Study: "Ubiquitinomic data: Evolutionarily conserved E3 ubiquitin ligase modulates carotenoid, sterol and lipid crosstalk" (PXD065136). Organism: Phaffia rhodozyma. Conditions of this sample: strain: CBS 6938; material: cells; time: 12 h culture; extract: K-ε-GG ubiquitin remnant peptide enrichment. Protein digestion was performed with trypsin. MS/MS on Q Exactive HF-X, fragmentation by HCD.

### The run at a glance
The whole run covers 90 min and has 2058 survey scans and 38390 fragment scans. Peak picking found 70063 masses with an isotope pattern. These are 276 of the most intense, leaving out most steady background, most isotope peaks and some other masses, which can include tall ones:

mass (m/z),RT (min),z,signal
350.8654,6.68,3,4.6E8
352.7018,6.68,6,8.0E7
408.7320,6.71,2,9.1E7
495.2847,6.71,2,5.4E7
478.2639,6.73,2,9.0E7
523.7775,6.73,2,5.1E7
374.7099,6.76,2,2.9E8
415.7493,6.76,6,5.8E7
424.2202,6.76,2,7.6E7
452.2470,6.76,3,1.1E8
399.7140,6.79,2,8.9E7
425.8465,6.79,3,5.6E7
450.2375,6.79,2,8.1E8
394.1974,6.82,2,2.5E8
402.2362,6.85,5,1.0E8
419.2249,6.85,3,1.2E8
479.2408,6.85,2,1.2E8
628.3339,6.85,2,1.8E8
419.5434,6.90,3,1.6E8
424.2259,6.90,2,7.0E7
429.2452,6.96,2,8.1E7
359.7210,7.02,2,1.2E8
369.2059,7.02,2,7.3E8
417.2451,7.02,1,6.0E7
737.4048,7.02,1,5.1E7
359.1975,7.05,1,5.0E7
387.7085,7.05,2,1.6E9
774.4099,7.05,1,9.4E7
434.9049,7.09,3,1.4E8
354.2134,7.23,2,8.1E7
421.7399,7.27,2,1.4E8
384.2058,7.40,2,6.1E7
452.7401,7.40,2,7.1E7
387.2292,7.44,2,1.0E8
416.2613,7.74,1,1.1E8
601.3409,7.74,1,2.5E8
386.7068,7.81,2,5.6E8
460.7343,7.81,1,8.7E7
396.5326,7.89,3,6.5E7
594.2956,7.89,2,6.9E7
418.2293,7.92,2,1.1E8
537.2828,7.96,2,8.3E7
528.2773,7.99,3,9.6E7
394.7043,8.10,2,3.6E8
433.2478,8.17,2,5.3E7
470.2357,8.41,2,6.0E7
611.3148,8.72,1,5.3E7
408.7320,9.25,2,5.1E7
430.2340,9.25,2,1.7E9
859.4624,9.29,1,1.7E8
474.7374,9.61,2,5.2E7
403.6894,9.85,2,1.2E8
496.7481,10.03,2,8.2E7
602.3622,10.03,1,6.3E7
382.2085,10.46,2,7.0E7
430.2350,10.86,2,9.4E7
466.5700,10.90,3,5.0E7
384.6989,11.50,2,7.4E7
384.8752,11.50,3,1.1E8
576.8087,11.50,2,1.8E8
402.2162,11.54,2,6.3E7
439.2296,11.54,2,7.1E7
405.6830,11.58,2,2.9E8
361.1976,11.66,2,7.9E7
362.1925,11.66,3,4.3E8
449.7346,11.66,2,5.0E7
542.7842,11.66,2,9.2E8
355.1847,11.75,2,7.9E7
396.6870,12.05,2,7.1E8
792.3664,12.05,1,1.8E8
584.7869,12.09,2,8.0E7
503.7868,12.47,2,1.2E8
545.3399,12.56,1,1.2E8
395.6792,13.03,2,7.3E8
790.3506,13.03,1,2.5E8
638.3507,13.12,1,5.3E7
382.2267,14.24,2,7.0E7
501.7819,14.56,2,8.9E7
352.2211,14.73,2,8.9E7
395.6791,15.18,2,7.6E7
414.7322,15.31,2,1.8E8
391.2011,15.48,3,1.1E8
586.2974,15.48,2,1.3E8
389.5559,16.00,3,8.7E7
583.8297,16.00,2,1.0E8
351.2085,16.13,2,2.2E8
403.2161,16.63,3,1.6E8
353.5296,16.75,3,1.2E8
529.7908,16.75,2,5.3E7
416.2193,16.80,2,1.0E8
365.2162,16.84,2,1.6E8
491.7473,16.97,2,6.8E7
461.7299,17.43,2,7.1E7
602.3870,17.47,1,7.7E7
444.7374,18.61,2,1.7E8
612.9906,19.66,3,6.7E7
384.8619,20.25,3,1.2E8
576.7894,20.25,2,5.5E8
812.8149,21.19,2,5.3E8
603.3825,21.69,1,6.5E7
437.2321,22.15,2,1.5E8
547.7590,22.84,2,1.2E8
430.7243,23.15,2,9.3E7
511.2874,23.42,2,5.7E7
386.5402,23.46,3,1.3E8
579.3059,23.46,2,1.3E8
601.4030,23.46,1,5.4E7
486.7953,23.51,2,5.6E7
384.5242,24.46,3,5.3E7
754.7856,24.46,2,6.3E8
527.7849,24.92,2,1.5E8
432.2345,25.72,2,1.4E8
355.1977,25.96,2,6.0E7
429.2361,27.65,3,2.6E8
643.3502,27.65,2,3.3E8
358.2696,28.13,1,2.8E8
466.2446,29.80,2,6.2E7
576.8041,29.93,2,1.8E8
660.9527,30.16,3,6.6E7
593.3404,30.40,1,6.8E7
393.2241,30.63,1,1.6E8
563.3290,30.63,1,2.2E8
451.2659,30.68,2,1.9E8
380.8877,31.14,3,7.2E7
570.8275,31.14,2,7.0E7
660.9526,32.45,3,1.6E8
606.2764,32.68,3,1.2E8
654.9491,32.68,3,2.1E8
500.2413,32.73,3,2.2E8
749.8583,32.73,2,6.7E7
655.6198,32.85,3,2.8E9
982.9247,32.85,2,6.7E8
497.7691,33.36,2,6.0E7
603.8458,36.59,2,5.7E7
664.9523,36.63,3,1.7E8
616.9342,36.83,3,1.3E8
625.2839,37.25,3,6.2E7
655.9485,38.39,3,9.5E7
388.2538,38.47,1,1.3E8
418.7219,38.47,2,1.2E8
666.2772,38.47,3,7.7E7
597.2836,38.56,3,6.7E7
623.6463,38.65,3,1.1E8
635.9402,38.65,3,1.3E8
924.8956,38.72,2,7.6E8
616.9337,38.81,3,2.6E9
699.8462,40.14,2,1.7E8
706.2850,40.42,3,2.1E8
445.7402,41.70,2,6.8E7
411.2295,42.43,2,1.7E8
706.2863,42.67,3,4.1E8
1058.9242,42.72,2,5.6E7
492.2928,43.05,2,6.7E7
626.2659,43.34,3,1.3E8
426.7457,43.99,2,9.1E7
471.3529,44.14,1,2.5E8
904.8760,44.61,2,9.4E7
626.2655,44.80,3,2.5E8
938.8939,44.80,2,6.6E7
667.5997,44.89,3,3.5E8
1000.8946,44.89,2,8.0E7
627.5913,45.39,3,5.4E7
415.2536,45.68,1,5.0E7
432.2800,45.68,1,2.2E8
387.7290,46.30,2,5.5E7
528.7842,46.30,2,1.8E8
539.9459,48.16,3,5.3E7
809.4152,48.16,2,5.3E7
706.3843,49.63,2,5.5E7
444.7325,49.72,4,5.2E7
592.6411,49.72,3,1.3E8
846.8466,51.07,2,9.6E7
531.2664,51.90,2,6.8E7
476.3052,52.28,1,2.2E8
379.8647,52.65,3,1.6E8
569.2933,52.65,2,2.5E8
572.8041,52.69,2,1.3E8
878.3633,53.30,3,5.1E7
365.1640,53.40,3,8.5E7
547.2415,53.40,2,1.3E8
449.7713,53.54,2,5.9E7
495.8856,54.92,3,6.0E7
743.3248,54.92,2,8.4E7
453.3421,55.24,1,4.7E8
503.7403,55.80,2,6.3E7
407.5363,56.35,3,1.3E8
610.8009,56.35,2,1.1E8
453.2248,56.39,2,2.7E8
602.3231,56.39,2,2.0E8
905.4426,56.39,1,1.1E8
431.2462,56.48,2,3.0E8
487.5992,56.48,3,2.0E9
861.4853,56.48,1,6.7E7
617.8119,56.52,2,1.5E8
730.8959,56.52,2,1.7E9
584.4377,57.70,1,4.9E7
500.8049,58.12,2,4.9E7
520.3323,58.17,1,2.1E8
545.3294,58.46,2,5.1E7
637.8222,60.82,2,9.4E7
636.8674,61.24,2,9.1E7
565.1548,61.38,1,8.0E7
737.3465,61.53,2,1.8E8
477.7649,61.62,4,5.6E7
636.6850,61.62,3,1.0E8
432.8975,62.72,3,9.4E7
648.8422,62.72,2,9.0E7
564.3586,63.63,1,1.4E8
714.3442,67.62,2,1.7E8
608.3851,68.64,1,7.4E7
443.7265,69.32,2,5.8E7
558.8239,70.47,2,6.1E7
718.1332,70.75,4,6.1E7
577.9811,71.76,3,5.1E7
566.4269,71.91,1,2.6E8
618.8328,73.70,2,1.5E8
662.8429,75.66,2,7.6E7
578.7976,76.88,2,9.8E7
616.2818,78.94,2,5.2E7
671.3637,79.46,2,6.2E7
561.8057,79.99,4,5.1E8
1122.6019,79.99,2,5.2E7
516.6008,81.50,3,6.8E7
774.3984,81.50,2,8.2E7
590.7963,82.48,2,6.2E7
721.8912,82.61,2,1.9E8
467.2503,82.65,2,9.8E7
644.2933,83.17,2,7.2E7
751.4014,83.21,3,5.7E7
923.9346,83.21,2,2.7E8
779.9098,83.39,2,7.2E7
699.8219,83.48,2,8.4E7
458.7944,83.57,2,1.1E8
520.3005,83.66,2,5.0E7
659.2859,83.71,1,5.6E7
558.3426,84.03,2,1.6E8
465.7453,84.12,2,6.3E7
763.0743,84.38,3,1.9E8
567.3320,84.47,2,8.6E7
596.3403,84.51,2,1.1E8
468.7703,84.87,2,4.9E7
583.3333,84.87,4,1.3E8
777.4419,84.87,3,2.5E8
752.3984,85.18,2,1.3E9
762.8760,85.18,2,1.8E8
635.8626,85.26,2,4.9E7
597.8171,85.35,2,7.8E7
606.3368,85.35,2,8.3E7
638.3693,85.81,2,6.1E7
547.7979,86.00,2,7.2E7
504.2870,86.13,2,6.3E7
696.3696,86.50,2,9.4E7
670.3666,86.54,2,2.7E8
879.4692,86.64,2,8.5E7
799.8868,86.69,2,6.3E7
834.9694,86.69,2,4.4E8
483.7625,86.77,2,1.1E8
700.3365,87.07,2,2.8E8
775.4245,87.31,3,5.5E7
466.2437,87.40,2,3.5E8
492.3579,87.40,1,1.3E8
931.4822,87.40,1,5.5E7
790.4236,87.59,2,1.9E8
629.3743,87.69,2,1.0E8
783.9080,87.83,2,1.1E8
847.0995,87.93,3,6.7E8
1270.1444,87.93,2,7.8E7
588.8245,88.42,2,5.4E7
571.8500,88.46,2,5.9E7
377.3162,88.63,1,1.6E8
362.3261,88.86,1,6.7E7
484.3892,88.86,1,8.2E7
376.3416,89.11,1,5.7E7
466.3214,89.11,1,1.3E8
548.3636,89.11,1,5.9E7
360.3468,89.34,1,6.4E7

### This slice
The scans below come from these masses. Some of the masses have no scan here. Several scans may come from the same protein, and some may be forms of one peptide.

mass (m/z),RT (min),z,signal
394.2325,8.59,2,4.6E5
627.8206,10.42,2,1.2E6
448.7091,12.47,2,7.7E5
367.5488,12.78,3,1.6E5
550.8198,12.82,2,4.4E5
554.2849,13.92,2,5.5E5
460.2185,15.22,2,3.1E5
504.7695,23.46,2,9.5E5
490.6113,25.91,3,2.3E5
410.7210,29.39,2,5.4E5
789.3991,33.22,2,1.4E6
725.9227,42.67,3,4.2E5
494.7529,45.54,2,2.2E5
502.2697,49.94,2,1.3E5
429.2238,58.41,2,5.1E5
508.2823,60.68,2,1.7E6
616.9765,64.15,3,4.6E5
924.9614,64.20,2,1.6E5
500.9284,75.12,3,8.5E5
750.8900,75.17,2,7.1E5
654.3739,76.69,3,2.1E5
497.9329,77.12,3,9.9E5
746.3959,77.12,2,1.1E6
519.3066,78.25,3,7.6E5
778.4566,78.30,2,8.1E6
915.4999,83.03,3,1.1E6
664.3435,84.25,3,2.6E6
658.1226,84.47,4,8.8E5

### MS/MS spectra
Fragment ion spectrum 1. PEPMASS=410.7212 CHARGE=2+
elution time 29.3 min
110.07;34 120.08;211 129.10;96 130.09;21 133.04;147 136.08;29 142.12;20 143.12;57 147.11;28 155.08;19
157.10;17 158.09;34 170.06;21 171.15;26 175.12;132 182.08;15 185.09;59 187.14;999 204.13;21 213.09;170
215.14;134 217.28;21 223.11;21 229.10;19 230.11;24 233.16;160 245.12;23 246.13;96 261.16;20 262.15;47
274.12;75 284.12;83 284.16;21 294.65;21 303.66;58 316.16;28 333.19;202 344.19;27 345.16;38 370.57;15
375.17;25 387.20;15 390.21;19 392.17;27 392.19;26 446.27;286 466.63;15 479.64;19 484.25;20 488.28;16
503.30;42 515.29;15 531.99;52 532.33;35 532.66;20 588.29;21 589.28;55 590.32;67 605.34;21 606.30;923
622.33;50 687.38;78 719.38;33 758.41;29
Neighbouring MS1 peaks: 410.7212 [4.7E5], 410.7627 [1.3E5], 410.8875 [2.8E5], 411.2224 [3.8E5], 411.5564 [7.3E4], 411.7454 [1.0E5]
Best candidate: TLC(+57.02)LASR
Est. probability: 99%
From: Phospholipid-transporting ATPase (A0A0F7SFT1, Phaffia rhodozyma)
Annotation:
| m/z | ion |
|---|---|
| 133.04 | imm. C(cam) |
| 158.09 | y1-NH3 |
| 175.12 | y1 |
| 187.14 | a2 |
| 215.14 | b2 |
| 245.12 | y2-NH3 |
| 246.13 | internal LC(+57.02)-CO |
| 262.15 | y2 |
| 274.12 | internal LC(+57.02) |
| 294.65 | y5-H2O(2+) |
| 303.66 | y5(2+) |
| 316.16 | y3-NH3 |
| 333.19 | y3 |
| 345.16 | internal C(+57.02)LA |
| 375.17 | b3 |
| 446.27 | y4 |
| 588.29 | y5-H2O |
| 589.28 | y5-NH3 |
| 606.30 | y5 |
| 719.38 | y6 |

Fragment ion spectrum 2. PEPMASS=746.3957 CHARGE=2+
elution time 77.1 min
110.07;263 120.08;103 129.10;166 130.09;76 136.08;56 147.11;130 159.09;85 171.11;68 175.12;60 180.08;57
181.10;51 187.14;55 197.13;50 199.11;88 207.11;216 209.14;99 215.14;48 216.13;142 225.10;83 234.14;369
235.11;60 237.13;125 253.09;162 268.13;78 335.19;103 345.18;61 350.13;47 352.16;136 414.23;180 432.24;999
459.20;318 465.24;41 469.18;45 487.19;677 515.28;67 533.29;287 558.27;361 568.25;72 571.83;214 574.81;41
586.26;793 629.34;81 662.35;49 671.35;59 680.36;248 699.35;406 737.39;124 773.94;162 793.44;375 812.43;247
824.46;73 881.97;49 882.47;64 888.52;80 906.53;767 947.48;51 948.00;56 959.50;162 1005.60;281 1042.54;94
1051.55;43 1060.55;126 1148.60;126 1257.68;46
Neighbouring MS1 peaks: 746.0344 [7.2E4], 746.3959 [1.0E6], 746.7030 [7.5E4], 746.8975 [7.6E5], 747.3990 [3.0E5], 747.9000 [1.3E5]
Best candidate: SFDHVILFTPTSK
Est. probability: 99%
From: Dolichyl-diphosphooligosaccharide--protein glycosyltransferase subunit WBP1 (A0A0F7SIF1, Phaffia rhodozyma)
Annotation:
| m/z | ion |
|---|---|
| 110.07 | imm. H |
| 120.08 | imm. F |
| 129.10 | y1-H2O |
| 130.09 | y1-NH3 |
| 147.11 | y1 |
| 171.11 | internal TP-CO |
| 181.10 | internal TP-H2O |
| 199.11 | internal TP |
| 207.11 | a2 |
| 209.14 | internal HV-CO |
| 216.13 | y2-H2O |
| 225.10 | internal DH-CO |
| 234.14 | y2 |
| 235.11 | b2 |
| 237.13 | internal HV |
| 253.09 | internal DH |
| 335.19 | y3 |
| 350.13 | b3 |
| 352.16 | internal DHV |
| 414.23 | y4-H2O |
| 432.24 | y4 |
| 459.20 | a4 |
| 465.24 | internal DHVI |
| 469.18 | b4-H2O |
| 487.19 | b4 |
| 515.28 | y5-H2O |
| 533.29 | y5 |
| 558.27 | a5 |
| 568.25 | b5-H2O |
| 571.83 | y10(2+) |
| 586.26 | b5 |
| 629.34 | y11(2+) |
| 662.35 | y6-H2O |
| 671.35 | a6 |
| 680.36 | y6 |
| 699.35 | b6 |
| 737.39 | parent-H2O(2+) |
| 793.44 | y7 |
| 812.43 | b7 |
| 888.52 | y8-H2O |
| 906.53 | y8 |
| 959.50 | b8 |
| 1005.60 | y9 |
| 1042.54 | b9-H2O |
| 1060.55 | b9 |
| 1257.68 | y11 |

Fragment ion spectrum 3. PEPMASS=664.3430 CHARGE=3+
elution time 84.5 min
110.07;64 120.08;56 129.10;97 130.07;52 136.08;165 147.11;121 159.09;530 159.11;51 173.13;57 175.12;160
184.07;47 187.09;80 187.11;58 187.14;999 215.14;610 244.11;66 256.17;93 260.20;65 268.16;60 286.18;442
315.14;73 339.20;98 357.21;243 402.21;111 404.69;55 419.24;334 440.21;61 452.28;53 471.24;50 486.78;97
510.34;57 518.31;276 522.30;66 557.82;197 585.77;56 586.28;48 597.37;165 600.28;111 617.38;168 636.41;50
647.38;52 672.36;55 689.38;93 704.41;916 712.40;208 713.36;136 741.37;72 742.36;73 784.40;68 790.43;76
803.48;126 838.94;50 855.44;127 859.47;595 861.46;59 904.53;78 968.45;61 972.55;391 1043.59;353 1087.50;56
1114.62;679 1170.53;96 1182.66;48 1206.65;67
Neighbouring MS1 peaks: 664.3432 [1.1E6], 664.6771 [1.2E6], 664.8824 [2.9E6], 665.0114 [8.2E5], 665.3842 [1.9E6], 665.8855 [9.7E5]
Best candidate: AGWSFVHSSQTVSVVPFR
Est. probability: 99%
From: Dolichyl-diphosphooligosaccharide--protein glycosyltransferase subunit WBP1 (A0A0F7SIF1, Phaffia rhodozyma)
Annotation:
| m/z | ion |
|---|---|
| 110.07 | imm. H |
| 120.08 | imm. F |
| 159.09 | imm. W |
| 175.12 | y1 |
| 315.14 | b3 |
| 402.21 | y3-NH3 |
| 419.24 | y3 |
| 471.24 | internal SFVH |
| 518.31 | y4 |
| 585.77 | b11-H2O(2+) |
| 617.38 | y5 |
| 672.36 | y12(2+) |
| 704.41 | y6 |
| 803.48 | y7 |
| 838.94 | y15(2+) |
| 904.53 | y8 |
| 1087.50 | b10 |
| 1170.53 | b11-H2O |
| 1206.65 | y11 |
Probable co-eluting peptide: TLAALFDSHIIK/2 at m/z 664.88, with y1 147.11, b2 215.14, y2 260.20, b3 286.18, b4 357.21, y4 510.34, y5 597.37, y6 712.40, y7 859.47, y8 972.55, y9 1043.59, y10 1114.62, b11 1182.66

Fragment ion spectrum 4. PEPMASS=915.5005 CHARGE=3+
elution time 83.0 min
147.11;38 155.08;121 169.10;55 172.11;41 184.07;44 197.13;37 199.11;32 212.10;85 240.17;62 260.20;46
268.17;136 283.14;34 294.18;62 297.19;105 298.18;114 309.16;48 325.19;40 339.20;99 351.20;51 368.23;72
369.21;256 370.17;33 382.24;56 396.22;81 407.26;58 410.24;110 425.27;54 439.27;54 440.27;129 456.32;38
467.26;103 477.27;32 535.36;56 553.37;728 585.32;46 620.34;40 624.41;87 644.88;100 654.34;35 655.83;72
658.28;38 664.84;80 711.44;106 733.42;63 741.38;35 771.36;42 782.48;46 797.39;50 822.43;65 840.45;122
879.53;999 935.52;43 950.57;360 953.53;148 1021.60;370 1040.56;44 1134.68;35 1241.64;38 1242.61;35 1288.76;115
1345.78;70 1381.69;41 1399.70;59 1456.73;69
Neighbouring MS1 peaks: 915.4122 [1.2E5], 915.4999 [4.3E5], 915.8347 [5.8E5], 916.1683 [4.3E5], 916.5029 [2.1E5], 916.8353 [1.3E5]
Best candidate: TPVAPSTSVLSSNSAGPGLAAPASAPPVLK
Est. probability: 99%
From: Uncharacterized protein (A0A0F7SK67, Phaffia rhodozyma)
Annotation:
| m/z | ion |
|---|---|
| 147.11 | y1 |
| 155.08 | internal GP |
| 169.10 | internal AP |
| 197.13 | internal PV |
| 199.11 | b2 |
| 212.10 | internal GPG |
| 260.20 | y2 |
| 268.17 | internal PVA |
| 283.14 | internal AGPG |
| 294.18 | internal PPV |
| 298.18 | b3 |
| 325.19 | internal GPGL |
| 339.20 | internal PGLA |
| 351.20 | b4-H2O |
| 369.21 | b4 |
| 407.26 | internal PPVL |
| 410.24 | internal PGLAA |
| 440.27 | y9(2+) |
| 456.32 | y4 |
| 553.37 | y5 |
| 585.32 | internal PSTSVL |
| 624.41 | y6 |
| 644.88 | y14(2+) |
| 654.34 | b7 |
| 711.44 | y7 |
| 741.38 | b8 |
| 782.48 | y8 |
| 822.43 | b9-H2O |
| 840.45 | b9 |
| 879.53 | y9 |
| 935.52 | b10-H2O |
| 950.57 | y10 |
| 953.53 | b10 |
| 1021.60 | y11 |
| 1040.56 | b11 |
| 1134.68 | y12 |
| 1241.64 | b13 |
| 1288.76 | y14 |
| 1345.78 | y15 |
| 1381.69 | b15-H2O |
| 1399.70 | b15 |
| 1456.73 | b16 |

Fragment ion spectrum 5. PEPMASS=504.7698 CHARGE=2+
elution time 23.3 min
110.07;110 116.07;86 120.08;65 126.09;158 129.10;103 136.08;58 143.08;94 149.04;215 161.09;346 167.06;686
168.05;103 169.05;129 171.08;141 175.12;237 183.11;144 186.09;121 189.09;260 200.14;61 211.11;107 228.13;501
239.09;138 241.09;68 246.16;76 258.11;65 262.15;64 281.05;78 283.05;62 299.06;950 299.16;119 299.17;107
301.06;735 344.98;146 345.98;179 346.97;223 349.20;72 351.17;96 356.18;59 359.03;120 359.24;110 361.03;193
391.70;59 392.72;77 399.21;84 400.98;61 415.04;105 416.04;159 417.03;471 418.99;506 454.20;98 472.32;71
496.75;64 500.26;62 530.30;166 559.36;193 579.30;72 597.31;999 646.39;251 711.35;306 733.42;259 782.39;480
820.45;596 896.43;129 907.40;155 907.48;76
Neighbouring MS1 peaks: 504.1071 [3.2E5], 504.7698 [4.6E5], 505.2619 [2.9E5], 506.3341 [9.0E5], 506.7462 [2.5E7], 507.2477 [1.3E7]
Best candidate: TSSSSSLIAR
Est. probability: 99%
From: Uncharacterized protein (A0A0F7SK67, Phaffia rhodozyma)
Annotation:
| m/z | ion |
|---|---|
| 161.09 | a2 |
| 171.08 | b2-H2O |
| 175.12 | y1 |
| 189.09 | b2 |
| 246.16 | y2 |
| 258.11 | b3-H2O |
| 359.24 | y3 |
| 472.32 | y4 |
| 559.36 | y5 |
| 646.39 | y6 |
| 733.42 | y7 |
| 820.45 | y8 |
| 907.48 | y9 |

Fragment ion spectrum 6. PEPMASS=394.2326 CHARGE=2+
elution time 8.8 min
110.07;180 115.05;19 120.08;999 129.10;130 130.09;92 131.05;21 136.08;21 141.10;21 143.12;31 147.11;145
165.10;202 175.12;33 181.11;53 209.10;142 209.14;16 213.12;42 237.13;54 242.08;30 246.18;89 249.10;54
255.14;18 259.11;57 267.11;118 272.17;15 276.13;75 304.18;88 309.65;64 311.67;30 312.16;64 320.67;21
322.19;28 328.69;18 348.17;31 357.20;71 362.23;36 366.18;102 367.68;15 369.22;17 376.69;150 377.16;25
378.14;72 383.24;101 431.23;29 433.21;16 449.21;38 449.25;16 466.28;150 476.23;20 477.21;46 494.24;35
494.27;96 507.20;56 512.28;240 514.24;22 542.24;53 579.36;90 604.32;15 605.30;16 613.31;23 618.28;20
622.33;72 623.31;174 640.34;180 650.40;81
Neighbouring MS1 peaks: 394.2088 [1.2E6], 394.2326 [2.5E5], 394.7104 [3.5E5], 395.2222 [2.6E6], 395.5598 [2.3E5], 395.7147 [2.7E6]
Best candidate: HALPPPR
Est. probability: 99%
From: Uncharacterized protein (A0A0F7SK67, Phaffia rhodozyma)
Annotation:
| m/z | ion |
|---|---|
| 110.07 | imm. H |
| 175.12 | y1 |
| 181.11 | a2 |
| 209.10 | b2 |
| 255.14 | y2-NH3 |
| 272.17 | y2 |
| 304.18 | b3-H2O |
| 322.19 | b3 |
| 369.22 | y3 |
| 449.25 | y4-NH3 |
| 466.28 | y4 |
| 579.36 | y5 |
| 650.40 | y6 |

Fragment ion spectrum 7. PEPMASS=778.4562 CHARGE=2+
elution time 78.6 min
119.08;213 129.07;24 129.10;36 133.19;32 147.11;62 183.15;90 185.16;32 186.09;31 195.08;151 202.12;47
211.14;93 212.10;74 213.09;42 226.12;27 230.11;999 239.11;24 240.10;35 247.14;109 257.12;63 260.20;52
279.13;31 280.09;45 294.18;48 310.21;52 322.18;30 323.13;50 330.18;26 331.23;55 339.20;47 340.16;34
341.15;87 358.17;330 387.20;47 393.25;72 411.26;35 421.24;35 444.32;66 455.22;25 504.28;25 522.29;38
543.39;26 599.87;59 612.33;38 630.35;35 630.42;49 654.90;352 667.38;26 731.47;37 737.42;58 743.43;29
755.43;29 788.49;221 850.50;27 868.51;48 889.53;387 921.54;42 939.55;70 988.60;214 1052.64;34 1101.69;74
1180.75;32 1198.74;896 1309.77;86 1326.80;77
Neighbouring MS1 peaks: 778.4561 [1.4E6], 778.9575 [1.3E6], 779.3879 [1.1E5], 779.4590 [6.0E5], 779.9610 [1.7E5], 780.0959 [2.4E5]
Best candidate: TQQPIVTGTSVLALK
Est. probability: 99%
From: Proteasome subunit beta (A0A0F7SEQ3, Phaffia rhodozyma)
Annotation:
| m/z | ion |
|---|---|
| 129.10 | y1-H2O |
| 147.11 | y1 |
| 183.15 | internal PI-CO |
| 202.12 | a2 |
| 211.14 | internal PI |
| 212.10 | b2-H2O |
| 213.09 | b2-NH3 |
| 226.12 | internal QP |
| 230.11 | b2 |
| 257.12 | internal QQ |
| 260.20 | y2 |
| 310.21 | internal PIV |
| 330.18 | a3 |
| 331.23 | y3 |
| 339.20 | internal QPI |
| 340.16 | b3-H2O |
| 341.15 | b3-NH3 |
| 358.17 | b3 |
| 411.26 | internal PIVT |
| 444.32 | y4 |
| 455.22 | b4 |
| 543.39 | y5 |
| 599.87 | y12(2+) |
| 630.42 | y6 |
| 654.90 | y13-H2O(2+) |
| 667.38 | b6 |
| 731.47 | y7 |
| 788.49 | y8 |
| 889.53 | y9 |
| 988.60 | y10 |
| 1101.69 | y11 |
| 1198.74 | y12 |
| 1309.77 | y13-NH3 |
| 1326.80 | y13 |

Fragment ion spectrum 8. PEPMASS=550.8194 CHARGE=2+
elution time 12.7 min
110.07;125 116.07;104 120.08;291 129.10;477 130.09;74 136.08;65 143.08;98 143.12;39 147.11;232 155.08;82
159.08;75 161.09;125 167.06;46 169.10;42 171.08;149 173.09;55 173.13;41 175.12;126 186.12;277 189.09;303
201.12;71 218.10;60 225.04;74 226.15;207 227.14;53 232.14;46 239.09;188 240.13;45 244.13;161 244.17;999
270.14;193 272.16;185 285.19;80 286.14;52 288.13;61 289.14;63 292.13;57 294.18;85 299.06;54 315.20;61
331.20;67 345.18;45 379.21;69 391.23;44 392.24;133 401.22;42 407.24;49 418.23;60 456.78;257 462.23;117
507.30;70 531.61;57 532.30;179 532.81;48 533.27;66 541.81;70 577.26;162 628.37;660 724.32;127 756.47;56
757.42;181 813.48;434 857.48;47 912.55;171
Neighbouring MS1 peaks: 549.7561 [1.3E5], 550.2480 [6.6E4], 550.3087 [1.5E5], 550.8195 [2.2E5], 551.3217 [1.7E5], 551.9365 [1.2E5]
Best candidate: STVGKPISSPK
Est. probability: 99%
From: Uncharacterized protein (A0A0F7SK67, Phaffia rhodozyma)
Annotation:
| m/z | ion |
|---|---|
| 129.10 | y1-H2O |
| 130.09 | y1-NH3 |
| 147.11 | y1 |
| 161.09 | a2 |
| 171.08 | b2-H2O |
| 173.13 | internal TV-CO |
| 186.12 | internal GK |
| 189.09 | b2 |
| 201.12 | internal TV |
| 226.15 | y2-H2O |
| 227.14 | y2-NH3 |
| 244.17 | y2 |
| 270.14 | b3-H2O |
| 285.19 | internal VGK |
| 331.20 | y3 |
| 345.18 | b4 |
| 407.24 | y8(2+) |
| 418.23 | y4 |
| 456.78 | y9(2+) |
| 507.30 | y10(2+) |
| 541.81 | parent-H2O(2+) |
| 628.37 | y6 |
| 756.47 | y7 |
| 813.48 | y8 |
| 857.48 | b9 |
| 912.55 | y9 |

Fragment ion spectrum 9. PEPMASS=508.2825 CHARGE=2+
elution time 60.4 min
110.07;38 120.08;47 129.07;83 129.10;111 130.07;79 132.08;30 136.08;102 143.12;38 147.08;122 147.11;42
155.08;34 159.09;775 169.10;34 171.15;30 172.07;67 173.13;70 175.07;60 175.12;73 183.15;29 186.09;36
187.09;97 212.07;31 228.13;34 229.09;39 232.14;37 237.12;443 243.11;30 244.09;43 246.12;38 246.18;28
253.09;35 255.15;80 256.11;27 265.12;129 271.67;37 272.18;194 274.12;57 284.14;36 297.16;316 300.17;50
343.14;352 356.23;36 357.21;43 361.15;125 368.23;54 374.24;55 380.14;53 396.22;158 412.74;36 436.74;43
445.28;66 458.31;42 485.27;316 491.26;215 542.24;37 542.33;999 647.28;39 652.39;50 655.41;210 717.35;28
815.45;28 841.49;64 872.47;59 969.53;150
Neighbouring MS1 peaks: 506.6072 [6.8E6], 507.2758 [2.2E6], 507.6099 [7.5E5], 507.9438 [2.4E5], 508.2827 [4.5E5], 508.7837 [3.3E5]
Best candidate: SSWLPAQVK
Est. probability: 99%
From: Dolichyl-diphosphooligosaccharide--protein glycosyltransferase subunit WBP1 (A0A0F7SIF1, Phaffia rhodozyma)
Annotation:
| m/z | ion |
|---|---|
| 129.10 | y1-H2O |
| 147.08 | a2 |
| 147.11 | y1 |
| 159.09 | imm. W |
| 169.10 | internal PA |
| 175.07 | b2 |
| 228.13 | internal QV |
| 246.12 | internal SW-CO |
| 246.18 | y2 |
| 256.11 | internal SW-H2O |
| 271.67 | y5(2+) |
| 272.18 | internal WL-CO |
| 274.12 | internal SW |
| 297.16 | internal PAQ |
| 300.17 | internal WL |
| 343.14 | b3-H2O |
| 356.23 | y3-H2O |
| 357.21 | y3-NH3 |
| 361.15 | b3 |
| 374.24 | y3 |
| 396.22 | internal PAQV |
| 412.74 | y7-NH3(2+) |
| 445.28 | y4 |
| 542.33 | y5 |
| 655.41 | y6 |
| 841.49 | y7 |

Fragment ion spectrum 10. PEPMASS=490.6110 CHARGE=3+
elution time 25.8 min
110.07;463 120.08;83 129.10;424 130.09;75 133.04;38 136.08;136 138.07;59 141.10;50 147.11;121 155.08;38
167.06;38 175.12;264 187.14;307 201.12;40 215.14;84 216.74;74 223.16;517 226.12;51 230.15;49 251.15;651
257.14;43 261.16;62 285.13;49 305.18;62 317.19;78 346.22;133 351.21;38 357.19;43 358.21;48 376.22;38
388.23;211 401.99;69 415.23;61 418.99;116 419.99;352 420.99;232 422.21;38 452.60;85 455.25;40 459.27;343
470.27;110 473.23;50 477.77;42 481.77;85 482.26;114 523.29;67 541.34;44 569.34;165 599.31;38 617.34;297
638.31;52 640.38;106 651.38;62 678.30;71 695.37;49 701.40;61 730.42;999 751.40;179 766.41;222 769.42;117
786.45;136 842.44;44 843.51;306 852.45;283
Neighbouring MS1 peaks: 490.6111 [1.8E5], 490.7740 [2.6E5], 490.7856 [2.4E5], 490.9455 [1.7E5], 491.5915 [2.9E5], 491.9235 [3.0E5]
Best candidate: RAELVAEK(+114.04)AAAAR
Est. probability: 99%
From: Uncharacterized protein (A0A0F7SK67, Phaffia rhodozyma)
Annotation:
| m/z | ion |
|---|---|
| 175.12 | y1 |
| 317.19 | y3 |
| 351.21 | y6(2+) |
| 357.19 | b3 |
| 388.23 | y4 |
| 459.27 | y5 |
| 470.27 | b4 |
| 541.34 | a5 |
| 569.34 | b5 |
| 640.38 | b6 |
| 701.40 | y6 |
| 769.42 | b7 |

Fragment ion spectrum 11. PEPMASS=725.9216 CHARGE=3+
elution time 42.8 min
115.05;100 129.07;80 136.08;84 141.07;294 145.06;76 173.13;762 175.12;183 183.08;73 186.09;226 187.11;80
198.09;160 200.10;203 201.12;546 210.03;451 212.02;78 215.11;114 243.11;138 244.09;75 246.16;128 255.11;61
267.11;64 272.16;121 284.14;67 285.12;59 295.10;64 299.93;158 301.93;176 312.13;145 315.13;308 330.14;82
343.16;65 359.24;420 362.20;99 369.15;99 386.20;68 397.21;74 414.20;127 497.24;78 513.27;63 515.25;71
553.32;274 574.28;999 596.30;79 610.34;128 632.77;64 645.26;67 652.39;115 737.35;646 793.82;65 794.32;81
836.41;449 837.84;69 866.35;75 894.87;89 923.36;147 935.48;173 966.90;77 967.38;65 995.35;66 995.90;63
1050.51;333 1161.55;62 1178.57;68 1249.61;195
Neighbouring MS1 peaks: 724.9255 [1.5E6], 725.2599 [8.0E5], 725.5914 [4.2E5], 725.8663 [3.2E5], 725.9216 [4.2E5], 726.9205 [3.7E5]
Best candidate: unassigned
Part of the spectrum fits: TVAQDVVYPDQSK/2 at m/z 725.37, with b2 201.12, b3 272.16, y3 362.20, b5 515.25, y5 574.28, y6 737.35, y7 836.41, y8 935.48, y9 1050.51, y10 1178.57, y11 1249.61

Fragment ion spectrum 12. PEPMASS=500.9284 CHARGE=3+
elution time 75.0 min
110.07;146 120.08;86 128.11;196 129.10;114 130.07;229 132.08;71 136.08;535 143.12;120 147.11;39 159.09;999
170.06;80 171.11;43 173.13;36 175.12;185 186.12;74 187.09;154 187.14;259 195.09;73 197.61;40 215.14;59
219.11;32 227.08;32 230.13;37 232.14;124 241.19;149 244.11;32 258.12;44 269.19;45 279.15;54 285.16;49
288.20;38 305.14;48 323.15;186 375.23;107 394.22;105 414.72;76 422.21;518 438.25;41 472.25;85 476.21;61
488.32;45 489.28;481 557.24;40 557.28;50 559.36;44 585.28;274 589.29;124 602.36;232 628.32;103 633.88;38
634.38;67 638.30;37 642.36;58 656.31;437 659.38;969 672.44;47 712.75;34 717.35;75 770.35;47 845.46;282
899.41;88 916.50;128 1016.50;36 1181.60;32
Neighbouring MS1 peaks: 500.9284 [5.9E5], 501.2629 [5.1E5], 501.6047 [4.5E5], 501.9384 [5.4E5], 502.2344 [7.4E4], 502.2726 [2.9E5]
Best candidate: HGQVYAWGLNSLR
Est. probability: 99%
From: FOG: RCC1 domain (A0A0F7SVI2, Phaffia rhodozyma)
Annotation:
| m/z | ion |
|---|---|
| 110.07 | imm. H |
| 136.08 | imm. Y |
| 143.12 | internal GL-CO |
| 159.09 | imm. W |
| 171.11 | internal GL |
| 175.12 | y1 |
| 195.09 | b2 |
| 230.13 | internal AW-CO |
| 244.11 | internal WG |
| 258.12 | internal AW |
| 285.16 | internal GQV |
| 288.20 | y2 |
| 305.14 | b3-H2O |
| 323.15 | b3 |
| 375.23 | y3 |
| 394.22 | a4 |
| 414.72 | y7-NH3(2+) |
| 422.21 | b4 |
| 472.25 | y4-NH3 |
| 489.28 | y4 |
| 557.28 | a5 |
| 585.28 | b5 |
| 602.36 | y5 |
| 628.32 | a6 |
| 638.30 | b6-H2O |
| 642.36 | y6-NH3 |
| 656.31 | b6 |
| 659.38 | y6 |
| 845.46 | y7 |
| 899.41 | b8 |
| 916.50 | y8 |

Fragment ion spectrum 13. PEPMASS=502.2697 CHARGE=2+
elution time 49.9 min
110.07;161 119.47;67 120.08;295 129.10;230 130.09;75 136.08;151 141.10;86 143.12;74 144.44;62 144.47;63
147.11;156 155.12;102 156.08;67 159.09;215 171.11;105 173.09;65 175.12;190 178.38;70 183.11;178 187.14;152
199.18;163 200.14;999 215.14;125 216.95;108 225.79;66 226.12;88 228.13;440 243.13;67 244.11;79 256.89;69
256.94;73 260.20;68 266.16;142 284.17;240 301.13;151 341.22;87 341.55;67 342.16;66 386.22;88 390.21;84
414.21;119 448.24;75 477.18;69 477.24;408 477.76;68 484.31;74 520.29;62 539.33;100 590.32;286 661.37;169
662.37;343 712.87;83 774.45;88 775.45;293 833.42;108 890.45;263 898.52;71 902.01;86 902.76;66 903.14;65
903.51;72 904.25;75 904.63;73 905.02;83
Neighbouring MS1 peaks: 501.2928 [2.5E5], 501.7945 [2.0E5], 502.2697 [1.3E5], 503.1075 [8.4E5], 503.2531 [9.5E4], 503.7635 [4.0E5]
Best candidate: IGGWISGSAR
Est. probability: 99%
From: Uncharacterized protein (A0A0F7SK67, Phaffia rhodozyma)
Annotation:
| m/z | ion |
|---|---|
| 143.12 | a2 |
| 159.09 | imm. W |
| 171.11 | b2 |
| 175.12 | y1 |
| 200.14 | a3 |
| 228.13 | b3 |
| 301.13 | internal GGW |
| 386.22 | a4 |
| 390.21 | y4 |
| 414.21 | b4 |
| 477.24 | y5 |
| 590.32 | y6 |
| 833.42 | y8 |
| 890.45 | y9 |

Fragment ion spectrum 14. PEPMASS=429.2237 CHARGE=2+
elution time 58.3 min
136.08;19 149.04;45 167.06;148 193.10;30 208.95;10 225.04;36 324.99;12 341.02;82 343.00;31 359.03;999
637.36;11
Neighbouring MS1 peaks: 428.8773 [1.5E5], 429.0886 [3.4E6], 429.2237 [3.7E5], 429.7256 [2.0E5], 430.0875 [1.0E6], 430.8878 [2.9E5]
Best candidate: GYELTFK
Est. probability: 60%
Other contenders: other, 40%
From: Dolichyl-diphosphooligosaccharide--protein glycosyltransferase subunit WBP1 (A0A0F7SIF1, Phaffia rhodozyma), if the peptide is right
Annotation:
| m/z | ion |
|---|---|
| 136.08 | imm. Y |
| 193.10 | a2 |
| 637.36 | y5 |

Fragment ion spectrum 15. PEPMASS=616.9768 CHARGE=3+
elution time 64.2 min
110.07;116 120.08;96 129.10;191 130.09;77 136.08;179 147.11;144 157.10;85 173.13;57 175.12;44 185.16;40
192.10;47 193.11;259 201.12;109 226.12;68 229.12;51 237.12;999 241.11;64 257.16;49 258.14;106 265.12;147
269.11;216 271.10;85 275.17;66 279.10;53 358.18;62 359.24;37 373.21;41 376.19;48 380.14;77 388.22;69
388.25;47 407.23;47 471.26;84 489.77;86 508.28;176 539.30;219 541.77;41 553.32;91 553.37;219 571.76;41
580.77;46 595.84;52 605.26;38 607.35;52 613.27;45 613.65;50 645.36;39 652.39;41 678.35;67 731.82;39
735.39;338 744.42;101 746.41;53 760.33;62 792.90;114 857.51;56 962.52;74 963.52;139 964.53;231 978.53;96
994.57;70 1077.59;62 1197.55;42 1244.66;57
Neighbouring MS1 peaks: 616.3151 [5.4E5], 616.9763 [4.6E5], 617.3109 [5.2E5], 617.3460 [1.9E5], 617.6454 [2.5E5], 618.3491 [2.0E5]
Best candidate: TYDPQSYHIVQEIQK
Est. probability: 99%
From: Phospholipid-transporting ATPase (A0A0F7SFT1, Phaffia rhodozyma)
Annotation:
| m/z | ion |
|---|---|
| 110.07 | imm. H |
| 129.10 | y1-H2O |
| 130.09 | y1-NH3 |
| 136.08 | imm. Y |
| 147.11 | y1 |
| 226.12 | internal PQ |
| 237.12 | a2 |
| 257.16 | y2-H2O |
| 258.14 | y2-NH3 |
| 265.12 | b2 |
| 275.17 | y2 |
| 279.10 | internal YD |
| 380.14 | b3 |
| 388.25 | y3 |
| 613.27 | internal PQSYH |
| 645.36 | y5 |
| 678.35 | y11-NH3(2+) |
| 735.39 | y12(2+) |
| 744.42 | y6 |
| 792.90 | y13(2+) |
| 857.51 | y7 |
| 994.57 | y8 |
| 1244.66 | y10 |

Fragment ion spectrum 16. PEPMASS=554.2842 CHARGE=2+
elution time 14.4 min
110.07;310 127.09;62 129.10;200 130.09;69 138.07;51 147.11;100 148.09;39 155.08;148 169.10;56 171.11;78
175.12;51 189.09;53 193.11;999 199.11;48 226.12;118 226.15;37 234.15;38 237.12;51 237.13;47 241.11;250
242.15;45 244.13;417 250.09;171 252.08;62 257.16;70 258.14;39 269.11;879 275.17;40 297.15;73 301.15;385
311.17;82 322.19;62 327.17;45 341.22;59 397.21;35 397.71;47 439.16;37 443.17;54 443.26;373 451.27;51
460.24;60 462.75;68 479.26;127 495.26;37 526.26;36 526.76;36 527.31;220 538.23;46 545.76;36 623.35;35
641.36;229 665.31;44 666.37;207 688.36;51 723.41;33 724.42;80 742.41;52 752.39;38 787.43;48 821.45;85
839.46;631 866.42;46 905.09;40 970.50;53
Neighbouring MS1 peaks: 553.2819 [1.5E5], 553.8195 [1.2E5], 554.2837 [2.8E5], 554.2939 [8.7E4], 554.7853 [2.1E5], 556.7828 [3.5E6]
Best candidate: HMPTPTPAQK
Est. probability: 99%
From: Uncharacterized protein (A0A0F7SK67, Phaffia rhodozyma)
Annotation:
| m/z | ion |
|---|---|
| 110.07 | imm. H |
| 129.10 | y1-H2O |
| 130.09 | y1-NH3 |
| 147.11 | y1 |
| 241.11 | a2 |
| 257.16 | y2-H2O |
| 258.14 | y2-NH3 |
| 269.11 | b2 |
| 275.17 | y2 |
| 297.15 | internal PAQ |
| 397.21 | internal PTPT |
| 443.26 | y4 |
| 495.26 | internal PTPAQ |
| 623.35 | y6-H2O |
| 641.36 | y6 |
| 665.31 | b6 |
| 742.41 | y7 |
| 821.45 | y8-H2O |
| 839.46 | y8 |
| 970.50 | y9 |

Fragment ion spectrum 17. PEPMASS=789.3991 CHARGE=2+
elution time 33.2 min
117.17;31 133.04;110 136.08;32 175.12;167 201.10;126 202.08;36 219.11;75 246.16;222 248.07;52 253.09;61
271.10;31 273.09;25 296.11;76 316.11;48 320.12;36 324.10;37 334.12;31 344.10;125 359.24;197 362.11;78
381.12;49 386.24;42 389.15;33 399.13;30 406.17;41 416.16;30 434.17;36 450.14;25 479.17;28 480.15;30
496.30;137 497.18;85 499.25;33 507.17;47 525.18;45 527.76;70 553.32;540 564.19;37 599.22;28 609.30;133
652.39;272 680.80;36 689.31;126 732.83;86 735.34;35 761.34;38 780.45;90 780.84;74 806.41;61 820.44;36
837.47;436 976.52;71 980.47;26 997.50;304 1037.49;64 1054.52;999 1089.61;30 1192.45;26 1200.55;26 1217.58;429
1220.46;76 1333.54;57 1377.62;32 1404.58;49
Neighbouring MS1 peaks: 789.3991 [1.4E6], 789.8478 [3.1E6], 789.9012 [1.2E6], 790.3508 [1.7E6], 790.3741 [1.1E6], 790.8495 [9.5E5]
Best candidate: TDGSQLGLGPEHPAAK
Est. probability: 90%
From: FOG: RCC1 domain (A0A0F7SVI2, Phaffia rhodozyma)
Annotation:
| m/z | ion |
|---|---|
| 386.24 | y4 |
| 806.41 | y8 |
| 976.52 | y10 |
| 1037.49 | b11-H2O |
| 1089.61 | y11 |

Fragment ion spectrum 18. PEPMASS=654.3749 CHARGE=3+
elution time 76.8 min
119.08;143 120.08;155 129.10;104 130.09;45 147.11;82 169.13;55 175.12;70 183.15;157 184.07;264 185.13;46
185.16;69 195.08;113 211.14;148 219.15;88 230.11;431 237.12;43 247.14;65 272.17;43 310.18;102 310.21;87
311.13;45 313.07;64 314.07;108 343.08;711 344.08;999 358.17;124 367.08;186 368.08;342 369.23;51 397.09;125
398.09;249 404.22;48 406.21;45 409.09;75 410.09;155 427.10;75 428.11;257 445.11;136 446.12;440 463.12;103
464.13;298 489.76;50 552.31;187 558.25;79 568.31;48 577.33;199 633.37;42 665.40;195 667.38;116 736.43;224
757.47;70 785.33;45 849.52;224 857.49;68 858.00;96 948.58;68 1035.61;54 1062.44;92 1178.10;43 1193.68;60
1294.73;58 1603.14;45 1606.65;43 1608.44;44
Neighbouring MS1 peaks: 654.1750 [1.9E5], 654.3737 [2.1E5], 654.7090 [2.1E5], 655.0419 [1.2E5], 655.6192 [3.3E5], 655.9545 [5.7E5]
Relative to scan 7, this peptide measures about 405.21 Da heavier. The peaks in common include scan 7's b2, b3, b6 and y1. Moved by the same mass: that scan's y2 to 665.40 (y4 here), y3 to 736.43 (y5 here), y4 to 849.52 (y6 here), y5 to 948.58 (y7 here), y6 to 1035.61 (y8 here).
Best candidate: TQQPIVTGTSVLALK(+114.04)YK
Est. probability: 99%
From: Proteasome subunit beta (A0A0F7SEQ3, Phaffia rhodozyma)
Annotation:
| m/z | ion |
|---|---|
| 129.10 | y1-H2O |
| 130.09 | y1-NH3 |
| 147.11 | y1 |
| 230.11 | b2 |
| 310.18 | y2 |
| 310.21 | internal PIV |
| 358.17 | b3 |
| 552.31 | y3 |
| 568.31 | b5 |
| 665.40 | y4 |
| 667.38 | b6 |
| 736.43 | y5 |
| 849.52 | y6 |
| 857.49 | y15-H2O(2+) |
| 858.00 | y15-H2O(2+) 13C |
| 948.58 | y7 |
| 1035.61 | y8 |
| 1193.68 | y10 |
| 1294.73 | y11 |

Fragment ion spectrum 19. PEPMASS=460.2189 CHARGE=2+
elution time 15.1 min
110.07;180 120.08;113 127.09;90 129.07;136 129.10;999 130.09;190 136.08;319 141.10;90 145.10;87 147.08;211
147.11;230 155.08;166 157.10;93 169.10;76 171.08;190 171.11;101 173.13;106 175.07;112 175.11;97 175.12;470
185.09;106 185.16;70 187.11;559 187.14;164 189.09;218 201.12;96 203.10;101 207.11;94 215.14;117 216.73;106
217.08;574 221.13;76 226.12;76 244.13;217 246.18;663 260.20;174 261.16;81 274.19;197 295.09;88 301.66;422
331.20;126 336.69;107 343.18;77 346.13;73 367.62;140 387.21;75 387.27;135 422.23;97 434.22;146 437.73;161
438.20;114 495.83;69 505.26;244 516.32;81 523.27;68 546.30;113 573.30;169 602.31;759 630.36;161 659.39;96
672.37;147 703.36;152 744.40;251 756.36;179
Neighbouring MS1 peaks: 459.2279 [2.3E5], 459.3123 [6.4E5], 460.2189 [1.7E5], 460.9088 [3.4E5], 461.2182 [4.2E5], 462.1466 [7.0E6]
Best candidate: TDTPAVC(+57.02)R
Est. probability: 99%
From: Phospholipid-transporting ATPase (A0A0F7SFT1, Phaffia rhodozyma)
Annotation:
| m/z | ion |
|---|---|
| 175.12 | y1 |
| 189.09 | a2 |
| 217.08 | b2 |
| 301.66 | y5(2+) |
| 343.18 | y6-H2O(2+) |
| 434.22 | y3 |
| 505.26 | y4 |
| 602.31 | y5 |
| 703.36 | y6 |

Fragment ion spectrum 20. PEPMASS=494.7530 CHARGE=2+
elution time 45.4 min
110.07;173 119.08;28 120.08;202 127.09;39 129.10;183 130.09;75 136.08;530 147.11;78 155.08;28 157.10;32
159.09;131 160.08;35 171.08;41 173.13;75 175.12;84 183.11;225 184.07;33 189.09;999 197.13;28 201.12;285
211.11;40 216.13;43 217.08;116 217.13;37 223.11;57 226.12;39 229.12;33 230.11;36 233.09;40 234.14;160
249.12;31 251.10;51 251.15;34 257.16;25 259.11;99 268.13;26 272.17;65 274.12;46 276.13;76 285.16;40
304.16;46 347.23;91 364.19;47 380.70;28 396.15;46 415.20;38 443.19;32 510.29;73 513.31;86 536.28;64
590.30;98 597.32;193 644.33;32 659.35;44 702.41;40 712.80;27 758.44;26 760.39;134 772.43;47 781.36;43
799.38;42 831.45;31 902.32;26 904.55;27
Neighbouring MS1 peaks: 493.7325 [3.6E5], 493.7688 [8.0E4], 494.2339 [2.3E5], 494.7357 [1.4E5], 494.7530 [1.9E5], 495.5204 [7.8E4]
Best candidate: EVYSYLSK
Est. probability: 98%
From: Proteasome subunit beta (A0A0F7SEQ3, Phaffia rhodozyma)
Annotation:
| m/z | ion |
|---|---|
| 129.10 | y1-H2O |
| 130.09 | y1-NH3 |
| 136.08 | imm. Y |
| 147.11 | y1 |
| 201.12 | a2 |
| 211.11 | b2-H2O |
| 216.13 | y2-H2O |
| 229.12 | b2 |
| 234.14 | y2 |
| 347.23 | y3 |
| 364.19 | a3 |
| 380.70 | y6(2+) |
| 510.29 | y4 |
| 597.32 | y5 |
| 760.39 | y6 |

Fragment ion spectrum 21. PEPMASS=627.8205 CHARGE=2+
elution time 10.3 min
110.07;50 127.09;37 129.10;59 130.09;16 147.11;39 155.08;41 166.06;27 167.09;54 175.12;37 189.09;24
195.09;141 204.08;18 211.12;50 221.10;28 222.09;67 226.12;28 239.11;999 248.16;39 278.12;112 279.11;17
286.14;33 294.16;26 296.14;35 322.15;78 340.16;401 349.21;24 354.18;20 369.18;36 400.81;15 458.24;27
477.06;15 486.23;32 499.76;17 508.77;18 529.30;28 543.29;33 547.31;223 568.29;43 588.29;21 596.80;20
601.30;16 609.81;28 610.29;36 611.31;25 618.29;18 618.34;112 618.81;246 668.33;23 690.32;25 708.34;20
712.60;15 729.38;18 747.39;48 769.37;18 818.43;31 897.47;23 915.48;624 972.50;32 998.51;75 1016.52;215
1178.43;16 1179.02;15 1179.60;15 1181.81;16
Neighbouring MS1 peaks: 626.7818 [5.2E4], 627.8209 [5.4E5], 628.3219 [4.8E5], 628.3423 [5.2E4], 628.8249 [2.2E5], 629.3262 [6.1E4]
Best candidate: THTPAEAPTTTK
Est. probability: 99%
From: Uncharacterized protein (A0A0F7SK67, Phaffia rhodozyma)
Annotation:
| m/z | ion |
|---|---|
| 110.07 | imm. H |
| 129.10 | y1-H2O |
| 130.09 | y1-NH3 |
| 147.11 | y1 |
| 211.12 | a2 |
| 221.10 | b2-H2O |
| 239.11 | b2 |
| 248.16 | y2 |
| 322.15 | b3-H2O |
| 340.16 | b3 |
| 349.21 | y3 |
| 369.18 | internal PAEA |
| 458.24 | y9(2+) |
| 499.76 | y10-H2O(2+) |
| 508.77 | y10(2+) |
| 529.30 | y5-H2O |
| 547.31 | y5 |
| 568.29 | y11-H2O(2+) |
| 618.34 | y6 |
| 618.81 | parent-H2O(2+) |
| 690.32 | b7-H2O |
| 708.34 | b7 |
| 729.38 | y7-H2O |
| 747.39 | y7 |
| 818.43 | y8 |
| 897.47 | y9-H2O |
| 915.48 | y9 |
| 998.51 | y10-H2O |
| 1016.52 | y10 |

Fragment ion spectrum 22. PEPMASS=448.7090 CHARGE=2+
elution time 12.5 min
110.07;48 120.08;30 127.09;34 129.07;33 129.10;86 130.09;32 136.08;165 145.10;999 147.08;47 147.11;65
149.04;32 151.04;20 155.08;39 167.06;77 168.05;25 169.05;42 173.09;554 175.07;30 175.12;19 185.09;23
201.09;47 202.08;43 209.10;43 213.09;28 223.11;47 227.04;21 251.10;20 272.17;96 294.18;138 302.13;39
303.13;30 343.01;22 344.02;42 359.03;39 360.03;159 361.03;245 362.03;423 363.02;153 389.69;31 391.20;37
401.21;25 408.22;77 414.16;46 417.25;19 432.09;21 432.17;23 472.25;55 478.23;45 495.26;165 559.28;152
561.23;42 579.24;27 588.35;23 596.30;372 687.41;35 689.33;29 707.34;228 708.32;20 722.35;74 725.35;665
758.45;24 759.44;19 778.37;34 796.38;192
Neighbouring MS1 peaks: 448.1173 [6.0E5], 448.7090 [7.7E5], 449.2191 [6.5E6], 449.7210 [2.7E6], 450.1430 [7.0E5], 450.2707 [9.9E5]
Best candidate: SSYSAEPR
Est. probability: 90%
From: Dolichyl-diphosphooligosaccharide--protein glycosyltransferase subunit WBP1 (A0A0F7SIF1, Phaffia rhodozyma)
Annotation:
| m/z | ion |
|---|---|
| 136.08 | imm. Y |
| 147.08 | a2 |
| 175.07 | b2 |
| 175.12 | y1 |
| 272.17 | y2 |
| 401.21 | y3 |
| 472.25 | y4 |
| 559.28 | y5 |
| 722.35 | y6 |

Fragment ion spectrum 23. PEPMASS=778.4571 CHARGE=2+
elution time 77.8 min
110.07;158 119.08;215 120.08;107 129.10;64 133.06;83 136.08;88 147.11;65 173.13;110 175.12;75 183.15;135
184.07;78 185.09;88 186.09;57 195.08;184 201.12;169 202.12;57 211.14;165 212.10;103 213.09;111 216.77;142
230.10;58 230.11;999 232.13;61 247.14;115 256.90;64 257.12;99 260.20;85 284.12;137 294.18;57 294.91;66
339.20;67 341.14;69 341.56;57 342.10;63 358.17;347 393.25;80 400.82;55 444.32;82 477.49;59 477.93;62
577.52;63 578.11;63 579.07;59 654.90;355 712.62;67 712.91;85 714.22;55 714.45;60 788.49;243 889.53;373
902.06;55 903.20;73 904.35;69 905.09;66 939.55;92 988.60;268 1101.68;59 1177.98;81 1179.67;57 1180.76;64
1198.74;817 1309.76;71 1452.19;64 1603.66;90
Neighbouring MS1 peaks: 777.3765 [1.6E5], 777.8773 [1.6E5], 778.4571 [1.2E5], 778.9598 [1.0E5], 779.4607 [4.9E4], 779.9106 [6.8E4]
The same precursor as scan 7. The peaks in common include scan 7's y1, y2, y4, y8, y9, y10, y11 and y12.
Best candidate: TQQPIVTGTSVLALK
Est. probability: 99%
From: Proteasome subunit beta (A0A0F7SEQ3, Phaffia rhodozyma)
Annotation:
| m/z | ion |
|---|---|
| 129.10 | y1-H2O |
| 147.11 | y1 |
| 173.13 | internal VT-CO |
| 183.15 | internal PI-CO |
| 201.12 | internal VT |
| 202.12 | a2 |
| 211.14 | internal PI |
| 212.10 | b2-H2O |
| 213.09 | b2-NH3 |
| 230.11 | b2 |
| 257.12 | internal QQ |
| 260.20 | y2 |
| 339.20 | internal QPI |
| 341.14 | b3-NH3 |
| 358.17 | b3 |
| 444.32 | y4 |
| 654.90 | y13-H2O(2+) |
| 788.49 | y8 |
| 889.53 | y9 |
| 988.60 | y10 |
| 1101.68 | y11 |
| 1198.74 | y12 |
| 1309.76 | y13-NH3 |

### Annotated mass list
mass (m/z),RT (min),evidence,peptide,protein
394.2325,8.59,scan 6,HALPPPR,Uncharacterized protein (A0A0F7SK67)
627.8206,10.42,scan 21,THTPAEAPTTTK,Uncharacterized protein (A0A0F7SK67)
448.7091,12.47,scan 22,SSYSAEPR,Dolichyl-diphosphooligosaccharide--protein glycosyltransferase subunit WBP1 (A0A0F7SIF1)
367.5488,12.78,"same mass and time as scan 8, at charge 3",STVGKPISSPK,Uncharacterized protein (A0A0F7SK67)
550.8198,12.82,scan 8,STVGKPISSPK,Uncharacterized protein (A0A0F7SK67)
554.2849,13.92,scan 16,HMPTPTPAQK,Uncharacterized protein (A0A0F7SK67)
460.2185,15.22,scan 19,TDTPAVC(+57.02)R,Phospholipid-transporting ATPase (A0A0F7SFT1)
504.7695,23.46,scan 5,TSSSSSLIAR,Uncharacterized protein (A0A0F7SK67)
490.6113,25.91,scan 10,RAELVAEK(+114.04)AAAAR,Uncharacterized protein (A0A0F7SK67)
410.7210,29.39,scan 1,TLC(+57.02)LASR,Phospholipid-transporting ATPase (A0A0F7SFT1)
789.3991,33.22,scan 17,TDGSQLGLGPEHPAAK,FOG: RCC1 domain (A0A0F7SVI2)
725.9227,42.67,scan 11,unlabelled,-
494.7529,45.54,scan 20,EVYSYLSK,Proteasome subunit beta (A0A0F7SEQ3)
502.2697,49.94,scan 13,IGGWISGSAR,Uncharacterized protein (A0A0F7SK67)
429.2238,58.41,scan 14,GYELTFK (uncertain),"Dolichyl-diphosphooligosaccharide--protein glycosyltransferase subunit WBP1 (A0A0F7SIF1), if the peptide is right"
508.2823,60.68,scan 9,SSWLPAQVK,Dolichyl-diphosphooligosaccharide--protein glycosyltransferase subunit WBP1 (A0A0F7SIF1)
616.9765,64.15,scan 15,TYDPQSYHIVQEIQK,Phospholipid-transporting ATPase (A0A0F7SFT1)
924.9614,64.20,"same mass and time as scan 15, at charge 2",TYDPQSYHIVQEIQK,Phospholipid-transporting ATPase (A0A0F7SFT1)
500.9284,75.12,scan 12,HGQVYAWGLNSLR,FOG: RCC1 domain (A0A0F7SVI2)
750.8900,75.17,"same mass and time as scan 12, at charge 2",HGQVYAWGLNSLR,FOG: RCC1 domain (A0A0F7SVI2)
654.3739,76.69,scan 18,TQQPIVTGTSVLALK(+114.04)YK,Proteasome subunit beta (A0A0F7SEQ3)
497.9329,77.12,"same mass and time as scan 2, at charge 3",SFDHVILFTPTSK,Dolichyl-diphosphooligosaccharide--protein glycosyltransferase subunit WBP1 (A0A0F7SIF1)
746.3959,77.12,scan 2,SFDHVILFTPTSK,Dolichyl-diphosphooligosaccharide--protein glycosyltransferase subunit WBP1 (A0A0F7SIF1)
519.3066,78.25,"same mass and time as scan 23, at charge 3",TQQPIVTGTSVLALK,Proteasome subunit beta (A0A0F7SEQ3)
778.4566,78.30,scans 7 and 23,TQQPIVTGTSVLALK,Proteasome subunit beta (A0A0F7SEQ3)
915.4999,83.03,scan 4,TPVAPSTSVLSSNSAGPGLAAPASAPPVLK,Uncharacterized protein (A0A0F7SK67)
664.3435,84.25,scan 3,AGWSFVHSSQTVSVVPFR,Dolichyl-diphosphooligosaccharide--protein glycosyltransferase subunit WBP1 (A0A0F7SIF1)
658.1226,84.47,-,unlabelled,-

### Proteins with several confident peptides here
- Scans 1, 15 and 19: 3 peptides of Phospholipid-transporting ATPase (A0A0F7SFT1, Phaffia rhodozyma). These scans cover residues 540-547, 759-765 and 1230-1244 of its 1305 residues.
- Scans 2, 3, 9 and 22: 4 peptides of Dolichyl-diphosphooligosaccharide--protein glycosyltransferase subunit WBP1 (A0A0F7SIF1, Phaffia rhodozyma). These scans cover residues 76-88, 210-217, 349-357 and 412-429 of its 480 residues. Scan 14 may belong here too.
- Scans 4, 5, 6, 8, 10, 13, 16 and 21: 8 peptides of Uncharacterized protein (A0A0F7SK67, Phaffia rhodozyma). These scans cover residues 252-281, 332-343, 426-435, 547-557, 728-734, 1014-1023, 1082-1094 and 1312-1321 of its 1394 residues.
- Scans 7, 18, 20 and 23: 3 peptides of Proteasome subunit beta (A0A0F7SEQ3, Phaffia rhodozyma). These scans cover residues 52-68 and 138-145 of its 275 residues.
- Scans 12 and 17: 2 peptides of FOG: RCC1 domain (A0A0F7SVI2, Phaffia rhodozyma). These scans cover residues 366-378 and 437-452 of its 605 residues.